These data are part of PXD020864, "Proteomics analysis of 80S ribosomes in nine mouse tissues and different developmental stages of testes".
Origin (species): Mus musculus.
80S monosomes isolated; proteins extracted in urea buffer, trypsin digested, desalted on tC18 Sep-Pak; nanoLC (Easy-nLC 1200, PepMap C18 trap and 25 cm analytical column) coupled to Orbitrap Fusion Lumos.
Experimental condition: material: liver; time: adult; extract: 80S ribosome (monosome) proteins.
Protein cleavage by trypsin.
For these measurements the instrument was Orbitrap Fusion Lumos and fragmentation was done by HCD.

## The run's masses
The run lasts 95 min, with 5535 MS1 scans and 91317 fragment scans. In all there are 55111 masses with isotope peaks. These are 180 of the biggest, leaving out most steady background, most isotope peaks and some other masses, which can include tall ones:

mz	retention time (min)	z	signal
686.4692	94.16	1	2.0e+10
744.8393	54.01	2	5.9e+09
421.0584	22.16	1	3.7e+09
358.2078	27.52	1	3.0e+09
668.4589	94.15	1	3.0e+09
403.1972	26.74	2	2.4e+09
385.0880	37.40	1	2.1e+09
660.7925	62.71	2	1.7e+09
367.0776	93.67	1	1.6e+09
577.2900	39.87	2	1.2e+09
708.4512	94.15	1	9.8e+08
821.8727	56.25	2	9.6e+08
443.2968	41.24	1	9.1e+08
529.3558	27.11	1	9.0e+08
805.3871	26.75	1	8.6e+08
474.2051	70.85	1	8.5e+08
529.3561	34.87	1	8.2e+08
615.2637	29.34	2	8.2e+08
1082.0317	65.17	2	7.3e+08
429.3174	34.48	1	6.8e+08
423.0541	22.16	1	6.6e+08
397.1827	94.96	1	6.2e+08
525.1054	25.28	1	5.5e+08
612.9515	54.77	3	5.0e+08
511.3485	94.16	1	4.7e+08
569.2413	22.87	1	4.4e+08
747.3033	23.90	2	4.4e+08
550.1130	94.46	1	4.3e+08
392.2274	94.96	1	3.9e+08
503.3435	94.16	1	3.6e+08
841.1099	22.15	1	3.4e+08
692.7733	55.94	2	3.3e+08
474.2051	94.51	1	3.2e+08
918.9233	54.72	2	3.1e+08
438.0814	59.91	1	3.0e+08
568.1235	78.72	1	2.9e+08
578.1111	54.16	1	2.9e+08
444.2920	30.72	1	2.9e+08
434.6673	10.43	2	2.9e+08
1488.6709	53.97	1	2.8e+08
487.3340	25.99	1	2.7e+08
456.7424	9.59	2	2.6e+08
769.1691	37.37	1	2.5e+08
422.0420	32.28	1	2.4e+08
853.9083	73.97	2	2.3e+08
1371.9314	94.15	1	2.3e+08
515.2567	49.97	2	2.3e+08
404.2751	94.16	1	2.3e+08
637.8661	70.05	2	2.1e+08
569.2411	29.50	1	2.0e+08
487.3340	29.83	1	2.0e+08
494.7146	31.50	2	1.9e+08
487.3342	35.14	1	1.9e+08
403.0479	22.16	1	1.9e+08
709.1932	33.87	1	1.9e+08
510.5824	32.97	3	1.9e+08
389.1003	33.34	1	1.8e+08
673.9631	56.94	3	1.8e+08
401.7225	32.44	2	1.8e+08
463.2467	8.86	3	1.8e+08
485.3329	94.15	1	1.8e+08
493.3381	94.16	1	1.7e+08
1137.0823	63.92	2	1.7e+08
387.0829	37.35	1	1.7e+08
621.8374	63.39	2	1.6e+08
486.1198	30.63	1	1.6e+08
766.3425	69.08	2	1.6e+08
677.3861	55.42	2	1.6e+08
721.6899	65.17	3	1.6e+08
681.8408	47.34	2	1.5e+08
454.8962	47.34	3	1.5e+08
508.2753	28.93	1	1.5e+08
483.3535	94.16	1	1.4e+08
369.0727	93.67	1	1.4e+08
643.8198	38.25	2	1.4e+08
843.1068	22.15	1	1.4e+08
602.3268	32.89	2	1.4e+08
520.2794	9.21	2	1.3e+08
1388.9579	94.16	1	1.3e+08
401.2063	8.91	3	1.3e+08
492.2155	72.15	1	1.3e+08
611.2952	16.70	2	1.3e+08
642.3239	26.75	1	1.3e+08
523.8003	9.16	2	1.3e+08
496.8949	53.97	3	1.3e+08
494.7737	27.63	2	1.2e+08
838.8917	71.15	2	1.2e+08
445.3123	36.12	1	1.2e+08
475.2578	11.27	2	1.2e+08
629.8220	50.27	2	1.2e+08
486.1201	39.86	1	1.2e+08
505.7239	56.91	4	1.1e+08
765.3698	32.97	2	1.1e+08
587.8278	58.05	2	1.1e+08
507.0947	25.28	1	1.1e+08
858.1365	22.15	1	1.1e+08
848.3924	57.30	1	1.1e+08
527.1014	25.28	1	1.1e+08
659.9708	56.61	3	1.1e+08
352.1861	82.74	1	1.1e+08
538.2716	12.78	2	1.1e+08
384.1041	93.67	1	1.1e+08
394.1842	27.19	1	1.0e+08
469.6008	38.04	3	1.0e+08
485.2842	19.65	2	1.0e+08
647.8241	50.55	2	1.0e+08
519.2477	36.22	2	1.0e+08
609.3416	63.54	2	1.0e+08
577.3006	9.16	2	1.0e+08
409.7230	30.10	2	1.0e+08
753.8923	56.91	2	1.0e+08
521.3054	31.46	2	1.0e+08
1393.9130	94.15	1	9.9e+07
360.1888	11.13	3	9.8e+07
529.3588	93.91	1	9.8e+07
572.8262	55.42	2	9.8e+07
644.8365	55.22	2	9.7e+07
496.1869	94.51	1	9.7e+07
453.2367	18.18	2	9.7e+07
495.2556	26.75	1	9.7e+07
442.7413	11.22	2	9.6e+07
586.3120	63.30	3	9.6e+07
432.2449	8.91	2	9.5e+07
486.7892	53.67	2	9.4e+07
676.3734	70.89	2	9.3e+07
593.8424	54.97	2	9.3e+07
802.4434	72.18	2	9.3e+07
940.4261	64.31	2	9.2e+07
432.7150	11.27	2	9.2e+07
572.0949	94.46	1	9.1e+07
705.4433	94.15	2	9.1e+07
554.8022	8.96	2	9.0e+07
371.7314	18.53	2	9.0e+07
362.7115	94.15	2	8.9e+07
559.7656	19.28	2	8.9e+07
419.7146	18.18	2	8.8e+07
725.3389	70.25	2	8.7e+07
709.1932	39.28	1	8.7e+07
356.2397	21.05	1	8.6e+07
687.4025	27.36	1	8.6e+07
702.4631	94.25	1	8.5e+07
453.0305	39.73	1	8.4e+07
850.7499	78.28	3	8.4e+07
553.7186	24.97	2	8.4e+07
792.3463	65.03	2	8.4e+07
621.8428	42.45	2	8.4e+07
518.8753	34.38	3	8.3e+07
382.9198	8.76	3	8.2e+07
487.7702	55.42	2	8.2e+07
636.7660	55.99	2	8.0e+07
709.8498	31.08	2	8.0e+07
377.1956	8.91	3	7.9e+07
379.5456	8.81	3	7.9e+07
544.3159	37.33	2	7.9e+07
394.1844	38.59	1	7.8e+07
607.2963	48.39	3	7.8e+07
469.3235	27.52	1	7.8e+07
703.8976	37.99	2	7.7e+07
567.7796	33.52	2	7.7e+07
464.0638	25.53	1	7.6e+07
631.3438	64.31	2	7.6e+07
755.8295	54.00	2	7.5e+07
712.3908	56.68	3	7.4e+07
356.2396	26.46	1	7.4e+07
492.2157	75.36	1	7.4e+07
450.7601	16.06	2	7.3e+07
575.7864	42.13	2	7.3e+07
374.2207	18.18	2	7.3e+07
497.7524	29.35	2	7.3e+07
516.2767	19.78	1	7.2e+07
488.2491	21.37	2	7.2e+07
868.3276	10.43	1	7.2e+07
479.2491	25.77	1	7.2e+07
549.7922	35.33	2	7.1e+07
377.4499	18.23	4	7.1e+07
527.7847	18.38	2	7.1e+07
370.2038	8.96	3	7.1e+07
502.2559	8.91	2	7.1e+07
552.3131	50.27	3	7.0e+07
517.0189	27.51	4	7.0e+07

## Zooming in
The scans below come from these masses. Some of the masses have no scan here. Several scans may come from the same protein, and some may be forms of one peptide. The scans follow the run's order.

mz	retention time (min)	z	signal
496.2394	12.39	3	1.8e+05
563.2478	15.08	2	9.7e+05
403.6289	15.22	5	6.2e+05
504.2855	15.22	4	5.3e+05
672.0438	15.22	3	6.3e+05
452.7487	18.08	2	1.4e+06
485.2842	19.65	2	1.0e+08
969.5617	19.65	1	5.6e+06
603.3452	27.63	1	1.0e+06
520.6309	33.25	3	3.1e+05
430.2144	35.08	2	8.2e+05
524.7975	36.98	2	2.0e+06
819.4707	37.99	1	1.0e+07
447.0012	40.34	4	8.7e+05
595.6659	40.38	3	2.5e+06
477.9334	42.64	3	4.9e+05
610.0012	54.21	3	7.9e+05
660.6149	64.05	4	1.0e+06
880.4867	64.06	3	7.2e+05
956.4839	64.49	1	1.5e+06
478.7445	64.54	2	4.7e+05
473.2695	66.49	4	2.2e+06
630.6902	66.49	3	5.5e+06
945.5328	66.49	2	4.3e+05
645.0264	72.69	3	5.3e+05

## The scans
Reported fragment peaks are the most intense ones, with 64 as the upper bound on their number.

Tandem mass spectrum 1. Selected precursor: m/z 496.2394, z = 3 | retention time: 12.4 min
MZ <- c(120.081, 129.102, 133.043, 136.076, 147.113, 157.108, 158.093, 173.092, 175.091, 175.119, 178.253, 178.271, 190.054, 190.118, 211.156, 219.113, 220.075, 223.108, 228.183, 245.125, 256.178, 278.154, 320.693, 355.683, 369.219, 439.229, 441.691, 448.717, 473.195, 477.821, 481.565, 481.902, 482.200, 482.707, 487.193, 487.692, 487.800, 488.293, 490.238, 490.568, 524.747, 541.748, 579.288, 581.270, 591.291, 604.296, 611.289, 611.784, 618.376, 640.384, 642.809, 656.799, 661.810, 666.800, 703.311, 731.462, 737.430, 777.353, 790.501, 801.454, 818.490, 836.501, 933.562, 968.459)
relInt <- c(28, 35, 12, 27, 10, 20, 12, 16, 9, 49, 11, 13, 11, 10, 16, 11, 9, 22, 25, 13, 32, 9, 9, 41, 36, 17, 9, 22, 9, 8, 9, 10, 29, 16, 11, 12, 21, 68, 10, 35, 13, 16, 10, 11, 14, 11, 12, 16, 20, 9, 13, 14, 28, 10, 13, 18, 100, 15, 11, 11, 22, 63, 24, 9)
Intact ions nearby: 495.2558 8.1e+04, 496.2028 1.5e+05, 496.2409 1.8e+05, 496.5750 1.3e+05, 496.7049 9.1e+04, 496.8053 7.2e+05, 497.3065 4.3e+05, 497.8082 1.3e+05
Interpreted peaks: y1 +R = 175.119, y3 +TY = 439.229, y5++ +RD = 355.683, y7++ +AD = 448.717, y9++ +GE = 541.748, b5 = 591.291, b7 +AD = 777.353, b9++ +RD = 524.747, b11++ +TY = 656.799, y1-H2O = 157.108, y1-NH3 = 158.093, y10-NH3++ = 611.289, y11-NH3++ = 661.810, precursor-H2O+++ = 490.238, precursor-NH3+++ = 490.568, immonium F = 120.081, immonium Y = 136.076
Shortlist:
- FTRGEADRDTYR | very likely
Probably co-isolated: RVPPPALSR, 2+, precursor 496.80. Ions: b2 = 256.178, b6 = 618.376, y7 = 737.430, b8 = 818.490, y8 = 836.501

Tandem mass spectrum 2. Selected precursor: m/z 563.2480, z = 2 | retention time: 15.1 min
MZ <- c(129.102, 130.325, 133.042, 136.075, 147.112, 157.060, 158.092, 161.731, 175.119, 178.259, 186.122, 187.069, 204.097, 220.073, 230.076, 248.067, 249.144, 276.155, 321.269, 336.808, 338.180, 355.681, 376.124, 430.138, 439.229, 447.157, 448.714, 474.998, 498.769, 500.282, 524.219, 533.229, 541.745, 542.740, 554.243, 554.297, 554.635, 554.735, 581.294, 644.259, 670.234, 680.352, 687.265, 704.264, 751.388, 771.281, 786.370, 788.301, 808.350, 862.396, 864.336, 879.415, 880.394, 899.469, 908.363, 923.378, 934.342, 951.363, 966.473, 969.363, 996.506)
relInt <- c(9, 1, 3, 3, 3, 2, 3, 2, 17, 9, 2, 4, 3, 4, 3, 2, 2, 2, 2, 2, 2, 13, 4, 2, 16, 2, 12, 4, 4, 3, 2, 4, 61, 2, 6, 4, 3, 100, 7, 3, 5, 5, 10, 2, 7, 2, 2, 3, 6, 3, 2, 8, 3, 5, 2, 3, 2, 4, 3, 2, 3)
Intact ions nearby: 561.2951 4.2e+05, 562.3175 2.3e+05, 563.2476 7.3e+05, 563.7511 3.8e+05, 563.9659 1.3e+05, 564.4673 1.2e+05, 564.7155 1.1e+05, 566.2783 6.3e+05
Relative to scan 1, the neutral mass is about 361.21 Da lighter. Recurring here: that scan's y1, y3, y5++ and y7++. Moved by the same mass: that scan's b5 to 230.076 (b2 here).
Interpreted peaks: y1 +R = 175.119, y2 +Y = 338.180, y3 +T = 439.229, y5++ +RD = 355.681, y7++ +AD = 448.714, b2 +(+43.01)-GE = 230.076, b6 = 687.265, b8 +TY = 951.363, y1-NH3 = 158.092, y6-NH3 = 808.350, b6-NH3 = 670.234, b7-NH3 = 771.281, b8-NH3 = 934.342, a8 = 923.378, precursor-H2O++ = 554.243, precursor-NH3++ = 554.735, internal-AD = 187.069, immonium Y = 136.075
Shortlist:
- (+43.01)-GEADRDTYR | very likely

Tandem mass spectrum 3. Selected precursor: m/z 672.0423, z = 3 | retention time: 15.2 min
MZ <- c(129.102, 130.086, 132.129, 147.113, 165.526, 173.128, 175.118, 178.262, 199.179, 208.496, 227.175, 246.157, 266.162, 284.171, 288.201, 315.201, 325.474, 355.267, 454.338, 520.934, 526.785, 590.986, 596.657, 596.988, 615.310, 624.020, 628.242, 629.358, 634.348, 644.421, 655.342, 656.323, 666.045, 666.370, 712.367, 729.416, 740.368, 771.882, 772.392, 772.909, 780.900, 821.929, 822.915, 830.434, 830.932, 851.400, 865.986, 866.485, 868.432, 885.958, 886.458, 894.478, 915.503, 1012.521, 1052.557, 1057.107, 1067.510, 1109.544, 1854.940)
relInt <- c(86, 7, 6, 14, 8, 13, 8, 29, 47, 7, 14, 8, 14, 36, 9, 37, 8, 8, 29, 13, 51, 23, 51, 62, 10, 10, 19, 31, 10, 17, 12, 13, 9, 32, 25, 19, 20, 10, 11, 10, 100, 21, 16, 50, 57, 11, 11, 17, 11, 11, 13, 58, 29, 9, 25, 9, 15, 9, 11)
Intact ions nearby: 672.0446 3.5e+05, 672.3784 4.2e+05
Interpreted peaks: y1 +K = 147.113, y2 +H = 284.171, y6 = 740.368, y7 +Q = 868.432, y12++ = 712.367, y13++ +H = 780.900, y14++ +V = 830.434, y15++ +K = 894.478, y15+++ = 596.657, y16+++ +I = 634.348, b2 +LI = 227.175, b3 +K = 355.267, b4 +V = 454.338, b15++ = 865.986, y1-H2O = 129.102, y1-NH3 = 130.086, y2-H2O = 266.162, y7-NH3 = 851.400, y15-NH3++ = 885.958, a2 = 199.179, precursor-H2O+++ = 666.045, precursor-NH3+++ = 666.370, y15+++ isotope = 596.988, y14++ isotope = 830.932, b15++ isotope = 866.485, y15-NH3++ isotope = 886.458
Shortlist:
- LIKVHLDKAQQNNVEHK | near certain

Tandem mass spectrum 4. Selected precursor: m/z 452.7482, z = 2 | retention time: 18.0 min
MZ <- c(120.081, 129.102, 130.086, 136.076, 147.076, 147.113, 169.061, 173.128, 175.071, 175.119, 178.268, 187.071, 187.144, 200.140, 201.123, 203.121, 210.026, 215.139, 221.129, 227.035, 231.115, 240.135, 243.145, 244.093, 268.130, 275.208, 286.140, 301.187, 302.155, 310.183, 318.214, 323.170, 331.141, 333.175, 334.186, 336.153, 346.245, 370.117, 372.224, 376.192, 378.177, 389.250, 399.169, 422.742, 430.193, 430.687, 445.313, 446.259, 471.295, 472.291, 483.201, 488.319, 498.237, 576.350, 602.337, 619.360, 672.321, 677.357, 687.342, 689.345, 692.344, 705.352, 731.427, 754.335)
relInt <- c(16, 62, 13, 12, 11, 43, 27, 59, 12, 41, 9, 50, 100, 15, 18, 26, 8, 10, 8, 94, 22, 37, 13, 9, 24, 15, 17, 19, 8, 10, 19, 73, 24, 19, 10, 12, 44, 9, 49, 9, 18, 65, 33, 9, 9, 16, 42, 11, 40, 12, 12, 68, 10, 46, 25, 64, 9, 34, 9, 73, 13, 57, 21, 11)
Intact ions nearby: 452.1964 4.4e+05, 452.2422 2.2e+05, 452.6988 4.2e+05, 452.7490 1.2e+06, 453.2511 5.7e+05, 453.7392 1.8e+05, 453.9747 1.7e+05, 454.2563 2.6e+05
Interpreted peaks: y1 +K = 147.113, y2 +K(+43.01) = 318.214, y3 +A = 389.250, y4 +V = 488.319, y5 +M = 619.360, y5++ = 310.183, b2 +EG = 187.071, b3 +V = 286.140, y1-H2O = 129.102, y1-NH3 = 130.086, y2-NH3 = 301.187, y3-NH3 = 372.224, y4-NH3 = 471.295, y5-NH3 = 602.337, b2-H2O = 169.061, b3-H2O = 268.130, b4-H2O = 399.169, b5-H2O = 498.237, internal-MVA = 302.155
Shortlist:
- EGVMVAK(+43.01)K | very likely

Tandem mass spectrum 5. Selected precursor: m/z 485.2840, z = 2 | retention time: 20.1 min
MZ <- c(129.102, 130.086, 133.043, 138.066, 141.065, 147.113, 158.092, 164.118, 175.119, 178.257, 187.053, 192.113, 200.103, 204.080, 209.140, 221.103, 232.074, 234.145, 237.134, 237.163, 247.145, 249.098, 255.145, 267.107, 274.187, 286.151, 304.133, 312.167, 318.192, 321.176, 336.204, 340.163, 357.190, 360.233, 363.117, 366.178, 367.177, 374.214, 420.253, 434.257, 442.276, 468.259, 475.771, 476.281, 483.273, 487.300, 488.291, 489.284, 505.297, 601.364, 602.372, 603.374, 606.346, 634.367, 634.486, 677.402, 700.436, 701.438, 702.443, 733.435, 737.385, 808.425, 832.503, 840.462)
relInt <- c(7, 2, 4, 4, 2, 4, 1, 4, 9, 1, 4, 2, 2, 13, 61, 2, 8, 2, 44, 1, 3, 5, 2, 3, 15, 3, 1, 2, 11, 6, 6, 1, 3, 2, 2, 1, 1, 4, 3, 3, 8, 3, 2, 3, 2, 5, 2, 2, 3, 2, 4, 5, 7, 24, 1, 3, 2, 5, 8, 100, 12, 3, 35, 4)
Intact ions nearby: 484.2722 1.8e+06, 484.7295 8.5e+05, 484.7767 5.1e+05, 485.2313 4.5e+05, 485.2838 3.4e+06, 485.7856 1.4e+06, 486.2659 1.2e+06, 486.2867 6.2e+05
Interpreted peaks: y1 +R = 175.119, y3 +AQ = 374.214, y4 +I = 487.300, y5 +F = 634.367, y6 +V = 733.435, y7 +V = 832.503, b2 +HV = 237.134, b3 +V = 336.204, b4 +F = 483.273, y1-NH3 = 158.092, y2-NH3 = 286.151, y3-NH3 = 357.190, b3-H2O = 318.192, a2 = 209.140, precursor-H2O++ = 476.281, internal-AQ = 200.103, internal-VF = 247.145
Shortlist:
- HVVFIAQR | near certain
Probably co-isolated: C(+57.02)AMTALSSK, 2+, precursor 484.73. Ions: y1 = 147.113, b2 = 232.074, y2 = 234.145, y3 = 321.176, b3 = 363.117, y4 = 434.257, y5 = 505.297, y6 = 606.346, y7 = 737.385, y8 = 808.425

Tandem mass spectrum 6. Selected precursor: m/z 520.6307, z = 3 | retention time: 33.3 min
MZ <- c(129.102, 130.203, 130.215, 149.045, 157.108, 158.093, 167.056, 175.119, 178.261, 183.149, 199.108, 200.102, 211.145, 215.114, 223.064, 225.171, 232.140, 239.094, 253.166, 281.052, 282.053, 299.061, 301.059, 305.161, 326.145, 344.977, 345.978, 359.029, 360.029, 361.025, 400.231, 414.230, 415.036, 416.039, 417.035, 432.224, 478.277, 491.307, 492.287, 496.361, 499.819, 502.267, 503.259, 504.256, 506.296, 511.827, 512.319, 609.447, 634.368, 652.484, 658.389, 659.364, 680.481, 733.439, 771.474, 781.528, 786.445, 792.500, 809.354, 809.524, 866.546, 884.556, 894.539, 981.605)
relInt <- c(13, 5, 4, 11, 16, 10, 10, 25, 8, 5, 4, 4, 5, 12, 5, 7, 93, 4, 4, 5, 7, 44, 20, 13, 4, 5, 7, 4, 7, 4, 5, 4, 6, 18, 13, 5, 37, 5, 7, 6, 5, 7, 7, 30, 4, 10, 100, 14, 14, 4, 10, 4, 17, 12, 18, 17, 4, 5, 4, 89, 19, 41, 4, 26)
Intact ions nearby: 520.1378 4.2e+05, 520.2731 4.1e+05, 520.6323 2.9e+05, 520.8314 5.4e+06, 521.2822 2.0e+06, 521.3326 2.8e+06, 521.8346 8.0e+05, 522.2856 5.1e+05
Interpreted peaks: none made
Shortlist: no reliable match

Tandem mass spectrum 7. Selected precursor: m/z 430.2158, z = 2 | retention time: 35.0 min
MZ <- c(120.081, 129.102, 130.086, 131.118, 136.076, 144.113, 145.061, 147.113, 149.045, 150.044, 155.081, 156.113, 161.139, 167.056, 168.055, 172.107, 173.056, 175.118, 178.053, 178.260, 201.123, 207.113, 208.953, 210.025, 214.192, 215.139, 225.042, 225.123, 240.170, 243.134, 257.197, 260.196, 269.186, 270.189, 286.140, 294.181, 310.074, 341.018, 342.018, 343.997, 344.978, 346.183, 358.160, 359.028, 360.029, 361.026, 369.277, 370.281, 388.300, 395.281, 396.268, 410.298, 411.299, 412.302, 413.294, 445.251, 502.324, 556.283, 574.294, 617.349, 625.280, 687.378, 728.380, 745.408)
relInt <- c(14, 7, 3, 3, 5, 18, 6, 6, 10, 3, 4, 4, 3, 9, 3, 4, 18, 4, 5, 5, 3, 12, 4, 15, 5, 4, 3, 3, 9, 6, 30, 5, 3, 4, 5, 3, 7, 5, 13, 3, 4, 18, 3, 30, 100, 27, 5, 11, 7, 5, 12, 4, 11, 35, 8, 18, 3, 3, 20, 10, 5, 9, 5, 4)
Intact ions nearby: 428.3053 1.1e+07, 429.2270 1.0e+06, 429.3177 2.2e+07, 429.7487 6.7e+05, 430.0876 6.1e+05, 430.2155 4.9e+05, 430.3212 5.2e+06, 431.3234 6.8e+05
Interpreted peaks: y1 +R = 175.118, y4 +GGG = 346.183, y5 +V = 445.251, y6 +E = 574.294, y7 +I = 687.378, b1 +(+43.01)-E = 173.056, b2 +I = 286.140, y6-H2O = 556.283, a1 = 145.061
Shortlist:
- (+43.01)-EIEVGGGR | very likely

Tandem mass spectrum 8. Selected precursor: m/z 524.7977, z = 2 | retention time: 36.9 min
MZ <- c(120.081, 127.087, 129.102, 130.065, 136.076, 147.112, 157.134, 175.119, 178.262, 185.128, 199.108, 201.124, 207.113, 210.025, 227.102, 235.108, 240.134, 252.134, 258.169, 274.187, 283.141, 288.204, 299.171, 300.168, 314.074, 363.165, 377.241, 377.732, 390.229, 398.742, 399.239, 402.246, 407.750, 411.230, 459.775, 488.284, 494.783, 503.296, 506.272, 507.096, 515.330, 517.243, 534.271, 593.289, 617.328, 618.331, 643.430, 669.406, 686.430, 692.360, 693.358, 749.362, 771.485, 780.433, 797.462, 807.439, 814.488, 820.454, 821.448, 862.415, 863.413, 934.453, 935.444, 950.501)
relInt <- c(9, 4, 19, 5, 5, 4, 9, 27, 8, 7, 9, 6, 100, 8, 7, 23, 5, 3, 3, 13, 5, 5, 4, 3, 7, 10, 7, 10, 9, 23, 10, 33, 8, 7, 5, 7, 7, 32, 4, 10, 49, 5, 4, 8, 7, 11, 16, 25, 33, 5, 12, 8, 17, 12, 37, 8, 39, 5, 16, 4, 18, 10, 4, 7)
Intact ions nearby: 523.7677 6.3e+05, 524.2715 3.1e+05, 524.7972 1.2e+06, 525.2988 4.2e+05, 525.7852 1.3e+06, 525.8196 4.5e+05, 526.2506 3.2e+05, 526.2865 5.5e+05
Interpreted peaks: y1 +R = 175.119, y2 +V = 274.187, y3 +Q = 402.246, y4 +I = 515.330, y4++ = 258.169, y5 +K(+43.01) = 686.430, y6 +Q = 814.488, y6++ = 407.750, b2 +SF = 235.108, b3 +Q = 363.165, b4 +K(+43.01) = 534.271, y5-NH3 = 669.406, y6-NH3 = 797.462, y6-NH3++ = 399.239, b4-NH3 = 517.243, a2 = 207.113, a4 = 506.272, internal-QK(+43.01) = 300.168, immonium F = 120.081
Shortlist:
- SFQK(+43.01)IQVR | very likely

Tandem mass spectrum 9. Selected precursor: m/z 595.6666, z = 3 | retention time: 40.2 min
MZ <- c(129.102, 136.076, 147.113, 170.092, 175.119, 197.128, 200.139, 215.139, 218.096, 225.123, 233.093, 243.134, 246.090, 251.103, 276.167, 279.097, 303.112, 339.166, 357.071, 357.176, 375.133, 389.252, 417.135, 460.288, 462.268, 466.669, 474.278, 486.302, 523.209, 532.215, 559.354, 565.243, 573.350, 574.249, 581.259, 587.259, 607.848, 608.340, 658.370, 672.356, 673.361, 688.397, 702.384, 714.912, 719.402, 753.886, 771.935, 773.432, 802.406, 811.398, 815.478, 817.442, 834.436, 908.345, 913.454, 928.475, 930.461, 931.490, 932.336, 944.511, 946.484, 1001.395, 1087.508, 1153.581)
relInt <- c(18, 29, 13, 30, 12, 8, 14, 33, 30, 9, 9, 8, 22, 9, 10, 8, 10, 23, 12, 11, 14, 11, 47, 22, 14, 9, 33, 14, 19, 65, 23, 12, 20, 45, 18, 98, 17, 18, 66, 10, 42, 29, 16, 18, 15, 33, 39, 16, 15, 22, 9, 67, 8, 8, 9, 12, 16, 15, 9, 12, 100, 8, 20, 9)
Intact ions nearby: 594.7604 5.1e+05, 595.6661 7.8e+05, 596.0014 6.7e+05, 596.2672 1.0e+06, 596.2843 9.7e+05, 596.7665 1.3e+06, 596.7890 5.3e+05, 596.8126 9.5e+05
Interpreted peaks: y1 +K = 147.113, y5 = 474.278, y6 +V = 573.350, y7 +E = 702.384, y8 +I = 815.478, y9 +E = 944.511, y12++ +AAK = 607.848, y13++ +T = 658.370, y14++ +I = 714.912, y15++ +N = 771.935, b2 +EL = 243.134, b3 +N = 357.176, y1-H2O = 129.102, b2-H2O = 225.123, b3-H2O = 339.166, a2 = 215.139
Shortlist:
- ELNITAAKEIEVGGGRK | near certain
Probably co-isolated: NMEEEVAITR, 2+, precursor 596.29. Ions: y1 = 175.119, b2 = 246.090, y2 = 276.167, b3 = 375.133, y3 = 389.252, y4 = 460.288, y5 = 559.354, y6 = 688.397, y7 = 817.442, y8 = 946.484

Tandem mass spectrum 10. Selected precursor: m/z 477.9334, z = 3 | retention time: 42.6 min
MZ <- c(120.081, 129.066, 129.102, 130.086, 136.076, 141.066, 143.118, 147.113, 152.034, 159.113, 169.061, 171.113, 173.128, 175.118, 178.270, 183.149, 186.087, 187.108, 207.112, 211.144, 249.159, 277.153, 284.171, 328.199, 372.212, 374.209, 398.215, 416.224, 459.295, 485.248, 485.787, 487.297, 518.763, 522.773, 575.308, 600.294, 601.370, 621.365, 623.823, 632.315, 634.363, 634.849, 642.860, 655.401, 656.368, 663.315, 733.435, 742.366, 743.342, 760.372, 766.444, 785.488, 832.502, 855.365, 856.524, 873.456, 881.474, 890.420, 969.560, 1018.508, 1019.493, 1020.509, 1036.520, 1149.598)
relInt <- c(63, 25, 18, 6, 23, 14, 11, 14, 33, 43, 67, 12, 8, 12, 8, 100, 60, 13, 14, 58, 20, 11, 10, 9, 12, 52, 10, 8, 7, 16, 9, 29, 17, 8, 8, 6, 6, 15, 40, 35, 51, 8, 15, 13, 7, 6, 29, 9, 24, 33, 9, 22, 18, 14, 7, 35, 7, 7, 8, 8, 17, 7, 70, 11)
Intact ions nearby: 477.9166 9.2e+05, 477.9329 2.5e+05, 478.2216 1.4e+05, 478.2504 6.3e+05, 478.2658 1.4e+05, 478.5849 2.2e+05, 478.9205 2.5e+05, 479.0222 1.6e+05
Against scan 5, this peptide measures about 462.22 Da heavier. The peaks in common include that scan's y1, y3, y4, y5, y6 and y7.
Interpreted peaks: y1 +R = 175.118, y3 +AQ = 374.209, y4 +I = 487.297, y5 +F = 634.363, y6 +V = 733.435, y7 +V = 832.502, y8 +H = 969.560, y11++ +SGK(+43.01) = 642.860, a2 = 207.112, internal-VVFI = 459.295, immonium F = 120.081
Shortlist:
- FSGK(+43.01)HVVFIAQR | likely
- (+43.01)-FSGKHVVFIAQR | long shot
Too few site-determining ions to place the modification firmly.

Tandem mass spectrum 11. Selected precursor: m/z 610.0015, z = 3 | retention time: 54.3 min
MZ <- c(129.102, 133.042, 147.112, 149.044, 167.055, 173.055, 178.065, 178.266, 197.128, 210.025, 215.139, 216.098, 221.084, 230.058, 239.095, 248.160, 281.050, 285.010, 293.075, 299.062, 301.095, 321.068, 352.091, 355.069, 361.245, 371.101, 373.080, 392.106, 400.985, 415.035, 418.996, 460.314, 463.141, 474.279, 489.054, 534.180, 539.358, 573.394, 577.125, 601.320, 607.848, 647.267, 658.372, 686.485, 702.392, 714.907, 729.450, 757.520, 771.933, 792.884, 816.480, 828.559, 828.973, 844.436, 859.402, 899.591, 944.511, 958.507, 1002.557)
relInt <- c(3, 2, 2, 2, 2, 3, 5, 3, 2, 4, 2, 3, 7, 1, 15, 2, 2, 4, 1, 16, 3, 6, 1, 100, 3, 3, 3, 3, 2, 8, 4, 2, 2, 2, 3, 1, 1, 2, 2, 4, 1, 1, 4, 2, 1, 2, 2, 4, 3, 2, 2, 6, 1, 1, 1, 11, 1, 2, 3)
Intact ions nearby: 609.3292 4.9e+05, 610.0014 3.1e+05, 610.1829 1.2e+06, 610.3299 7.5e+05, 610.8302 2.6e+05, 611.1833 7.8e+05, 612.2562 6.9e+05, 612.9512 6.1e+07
Interpreted peaks: y1 +K = 147.112, y5 = 474.279, y7 +EV = 702.392, y9 +EI = 944.511, y12++ +AAK = 607.848, y13++ +T = 658.372, y14++ +I = 714.907, y15++ +N = 771.933, b1 +(+43.01)-E = 173.055, y1-H2O = 129.102
Shortlist:
- (+43.01)-ELNITAAKEIEVGGGRK | toss-up

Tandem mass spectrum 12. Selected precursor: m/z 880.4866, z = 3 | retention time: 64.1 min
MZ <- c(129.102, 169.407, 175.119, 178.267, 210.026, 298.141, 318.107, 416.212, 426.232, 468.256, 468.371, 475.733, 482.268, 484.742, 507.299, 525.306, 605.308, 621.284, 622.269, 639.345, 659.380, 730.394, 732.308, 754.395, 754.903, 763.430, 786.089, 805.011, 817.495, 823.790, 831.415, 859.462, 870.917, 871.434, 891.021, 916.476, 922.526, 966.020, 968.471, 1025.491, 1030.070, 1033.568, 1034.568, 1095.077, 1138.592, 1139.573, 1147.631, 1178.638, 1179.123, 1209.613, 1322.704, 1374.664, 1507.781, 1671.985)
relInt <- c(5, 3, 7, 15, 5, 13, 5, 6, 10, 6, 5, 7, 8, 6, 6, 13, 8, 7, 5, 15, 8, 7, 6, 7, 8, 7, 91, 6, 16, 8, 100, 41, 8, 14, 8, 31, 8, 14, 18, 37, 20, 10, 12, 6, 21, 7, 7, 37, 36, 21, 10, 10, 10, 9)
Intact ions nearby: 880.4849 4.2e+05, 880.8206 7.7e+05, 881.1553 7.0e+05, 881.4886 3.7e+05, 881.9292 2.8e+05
Interpreted peaks: y1 +R = 175.119, y6 = 621.284, y8 +PL = 831.415, y8++ = 416.212, y9 +H = 968.471, y9++ = 484.742, y10 +G = 1025.491, y11 +L = 1138.592, y12 +A = 1209.613, y12++ = 605.308, y13 +I = 1322.704, y16 +GGA = 1507.781, y16++ = 754.395, y18++ +PL = 859.462, y19++ +N = 916.476, y20++ +V = 966.020, y21++ +K = 1030.070, y24++ +PAE = 1178.638, y24+++ = 786.089, y25+++ +I = 823.790, b9 = 922.526, b14++ = 659.380, b18 = 1671.985, y9-H2O++ = 475.733, internal-PAE = 298.141, internal-PAEKV = 525.306, internal-PAEKVN = 639.345, y16++ isotope = 754.903
Shortlist:
- LGIPAEKVNPLGGAIALGHPLGC(+57.02)TGAR | near certain

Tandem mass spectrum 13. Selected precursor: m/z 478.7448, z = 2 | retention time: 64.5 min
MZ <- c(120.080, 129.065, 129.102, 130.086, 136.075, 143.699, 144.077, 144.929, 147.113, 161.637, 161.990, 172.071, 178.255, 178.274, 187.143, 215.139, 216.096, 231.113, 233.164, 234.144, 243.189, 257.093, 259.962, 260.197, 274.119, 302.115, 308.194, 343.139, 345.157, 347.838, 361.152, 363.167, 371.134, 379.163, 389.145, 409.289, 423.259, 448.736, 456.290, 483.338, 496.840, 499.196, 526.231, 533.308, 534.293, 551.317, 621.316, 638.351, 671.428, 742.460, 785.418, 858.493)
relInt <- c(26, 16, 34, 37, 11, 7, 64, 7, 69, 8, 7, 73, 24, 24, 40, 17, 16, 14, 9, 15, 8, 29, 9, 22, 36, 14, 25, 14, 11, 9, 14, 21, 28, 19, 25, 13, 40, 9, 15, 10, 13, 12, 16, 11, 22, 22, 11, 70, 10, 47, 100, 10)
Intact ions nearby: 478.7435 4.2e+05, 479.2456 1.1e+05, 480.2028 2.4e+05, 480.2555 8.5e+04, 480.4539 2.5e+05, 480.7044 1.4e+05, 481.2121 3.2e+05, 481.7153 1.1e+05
Interpreted peaks: y1 +K = 147.113, y2 +S = 234.144, y5 +LGF = 551.317, y6 +S = 638.351, y7 +F = 785.418, b2 +NG = 172.071, y1-H2O = 129.102, y1-NH3 = 130.086, y5-H2O = 533.308, y5-NH3 = 534.293, y6-NH3 = 621.316, b3-NH3 = 302.115, b4-NH3 = 389.145, a2 = 144.077, immonium F = 120.080
Shortlist:
- NGFSLGFSK | near certain

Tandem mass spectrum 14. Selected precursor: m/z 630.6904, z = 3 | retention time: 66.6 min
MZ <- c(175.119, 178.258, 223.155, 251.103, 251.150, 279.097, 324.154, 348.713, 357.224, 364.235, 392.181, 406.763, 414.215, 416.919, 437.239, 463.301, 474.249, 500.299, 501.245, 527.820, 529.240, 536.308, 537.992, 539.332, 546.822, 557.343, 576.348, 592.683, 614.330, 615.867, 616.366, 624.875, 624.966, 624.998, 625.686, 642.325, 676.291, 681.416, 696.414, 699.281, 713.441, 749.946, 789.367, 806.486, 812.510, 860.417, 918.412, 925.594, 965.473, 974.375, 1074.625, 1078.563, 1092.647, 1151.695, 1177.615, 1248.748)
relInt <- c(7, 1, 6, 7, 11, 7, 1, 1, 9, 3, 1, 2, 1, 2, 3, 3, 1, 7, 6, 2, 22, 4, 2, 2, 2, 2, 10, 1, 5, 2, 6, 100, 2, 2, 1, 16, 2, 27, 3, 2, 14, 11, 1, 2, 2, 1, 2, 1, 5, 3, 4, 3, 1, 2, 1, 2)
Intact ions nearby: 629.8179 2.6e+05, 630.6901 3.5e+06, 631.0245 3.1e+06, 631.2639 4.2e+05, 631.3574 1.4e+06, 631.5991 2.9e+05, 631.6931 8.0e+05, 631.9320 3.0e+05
Interpreted peaks: y1 +R = 175.119, y6 = 713.441, y6++ = 357.224, y7 +V = 812.510, y7++ = 406.763, y8 +I = 925.594, y8++ = 463.301, y9++ +E = 527.820, y10 +P = 1151.695, y10++ = 576.348, y11 +P = 1248.748, y11++ = 624.875, y12++ +L = 681.416, y13++ +H = 749.946, y13+++ = 500.299, y14++ +L = 806.486, y14+++ = 537.992, b2 +DY = 279.097, b3 +L = 392.181, b4 +H = 529.240, b5 +L = 642.325, b8 +PPE = 965.473, b9 +I = 1078.563, b10 +V = 1177.615, y6-NH3 = 696.414, y6-NH3++ = 348.713, y11-H2O++ = 615.867, y11-NH3++ = 616.366, a2 = 251.103, a4 = 501.245, a5 = 614.330, internal-LH-CO = 223.155, internal-LH = 251.150, internal-PPE = 324.154, internal-LHL = 364.235, internal-YLH = 414.215, internal-LPPE = 437.239, internal-PPEIV = 536.308, internal-PATLR = 539.332
Shortlist:
- DYLHLPPEIVPATLRR | near certain

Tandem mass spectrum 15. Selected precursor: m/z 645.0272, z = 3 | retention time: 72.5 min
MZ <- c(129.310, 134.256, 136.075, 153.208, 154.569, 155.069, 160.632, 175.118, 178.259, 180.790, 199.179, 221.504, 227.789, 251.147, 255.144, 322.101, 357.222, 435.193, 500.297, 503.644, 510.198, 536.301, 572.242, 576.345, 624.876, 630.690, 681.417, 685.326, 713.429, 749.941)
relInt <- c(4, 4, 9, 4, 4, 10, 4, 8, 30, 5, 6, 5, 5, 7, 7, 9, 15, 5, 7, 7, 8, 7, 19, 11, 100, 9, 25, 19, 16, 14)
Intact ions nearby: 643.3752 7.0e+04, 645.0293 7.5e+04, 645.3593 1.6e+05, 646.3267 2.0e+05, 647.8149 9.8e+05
Interpreted peaks: y1 +R = 175.118, y6 = 713.429, y6++ = 357.222, y10++ = 576.345, y11++ +P = 624.876, y12++ +L = 681.417, y13++ +H = 749.941, y13+++ = 500.297, b2 +(+43.01)-DY = 322.101, b3 +L = 435.193, b4 +H = 572.242, b5 +L = 685.326, internal-LH = 251.147, internal-PPEIV = 536.301, immonium Y = 136.075
Shortlist:
- (+43.01)-DYLHLPPEIVPATLRR | toss-up

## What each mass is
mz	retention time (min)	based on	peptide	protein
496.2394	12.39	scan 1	FTRGEADRDTYR	Rps10
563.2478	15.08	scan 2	(+43.01)-GEADRDTYR	Rps10
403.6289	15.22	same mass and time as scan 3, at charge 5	LIKVHLDKAQQNNVEHK	Rps7
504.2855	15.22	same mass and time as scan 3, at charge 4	LIKVHLDKAQQNNVEHK	Rps7
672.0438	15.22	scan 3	LIKVHLDKAQQNNVEHK	Rps7
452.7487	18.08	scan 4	EGVMVAK(+43.01)K	Rps10 (or a close relative)
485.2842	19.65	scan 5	HVVFIAQR	Rps7
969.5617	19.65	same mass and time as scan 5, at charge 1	HVVFIAQR	Rps7
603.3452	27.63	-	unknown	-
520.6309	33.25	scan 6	unknown	-
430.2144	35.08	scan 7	(+43.01)-EIEVGGGR	Rps7
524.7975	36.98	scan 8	SFQK(+43.01)IQVR	Rps7
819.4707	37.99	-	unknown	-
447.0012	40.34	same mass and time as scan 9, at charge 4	ELNITAAKEIEVGGGRK	Rps7
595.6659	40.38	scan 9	ELNITAAKEIEVGGGRK	Rps7
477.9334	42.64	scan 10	FSGK(+43.01)HVVFIAQR (site uncertain)	Rps7
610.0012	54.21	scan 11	(+43.01)-ELNITAAKEIEVGGGRK (only a guess)	Rps7, if the peptide is right
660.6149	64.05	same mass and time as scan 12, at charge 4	LGIPAEKVNPLGGAIALGHPLGC(+57.02)TGAR	Acaa1a (or a close relative)
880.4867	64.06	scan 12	LGIPAEKVNPLGGAIALGHPLGC(+57.02)TGAR	Acaa1a (or a close relative)
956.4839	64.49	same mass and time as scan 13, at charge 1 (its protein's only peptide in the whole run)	NGFSLGFSK	Zdhhc2 (rests on one peptide)
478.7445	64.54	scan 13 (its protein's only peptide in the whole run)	NGFSLGFSK	Zdhhc2 (rests on one peptide)
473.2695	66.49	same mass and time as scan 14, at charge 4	DYLHLPPEIVPATLRR	Rps10
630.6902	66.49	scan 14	DYLHLPPEIVPATLRR	Rps10
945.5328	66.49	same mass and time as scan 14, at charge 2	DYLHLPPEIVPATLRR	Rps10
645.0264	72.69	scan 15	(+43.01)-DYLHLPPEIVPATLRR (only a guess)	Rps10, if the peptide is right

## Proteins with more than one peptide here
- Scans 1, 2, 4 and 14: 4 peptides of Small ribosomal subunit protein eS10 (Rps10, P63325). These scans cover residues 18-25, 81-96 and 117-128 of its 165 residues. 1 of the peptides could also come from a close relative. Scan 15 may belong here too.
- Scans 3, 5, 7, 8, 9 and 10: 6 peptides of Small ribosomal subunit protein eS7 (Rps7, P62082). These scans cover residues 42-58, 71-78, 87-98 and 153-169 of its 194 residues. Scan 11 may belong here too.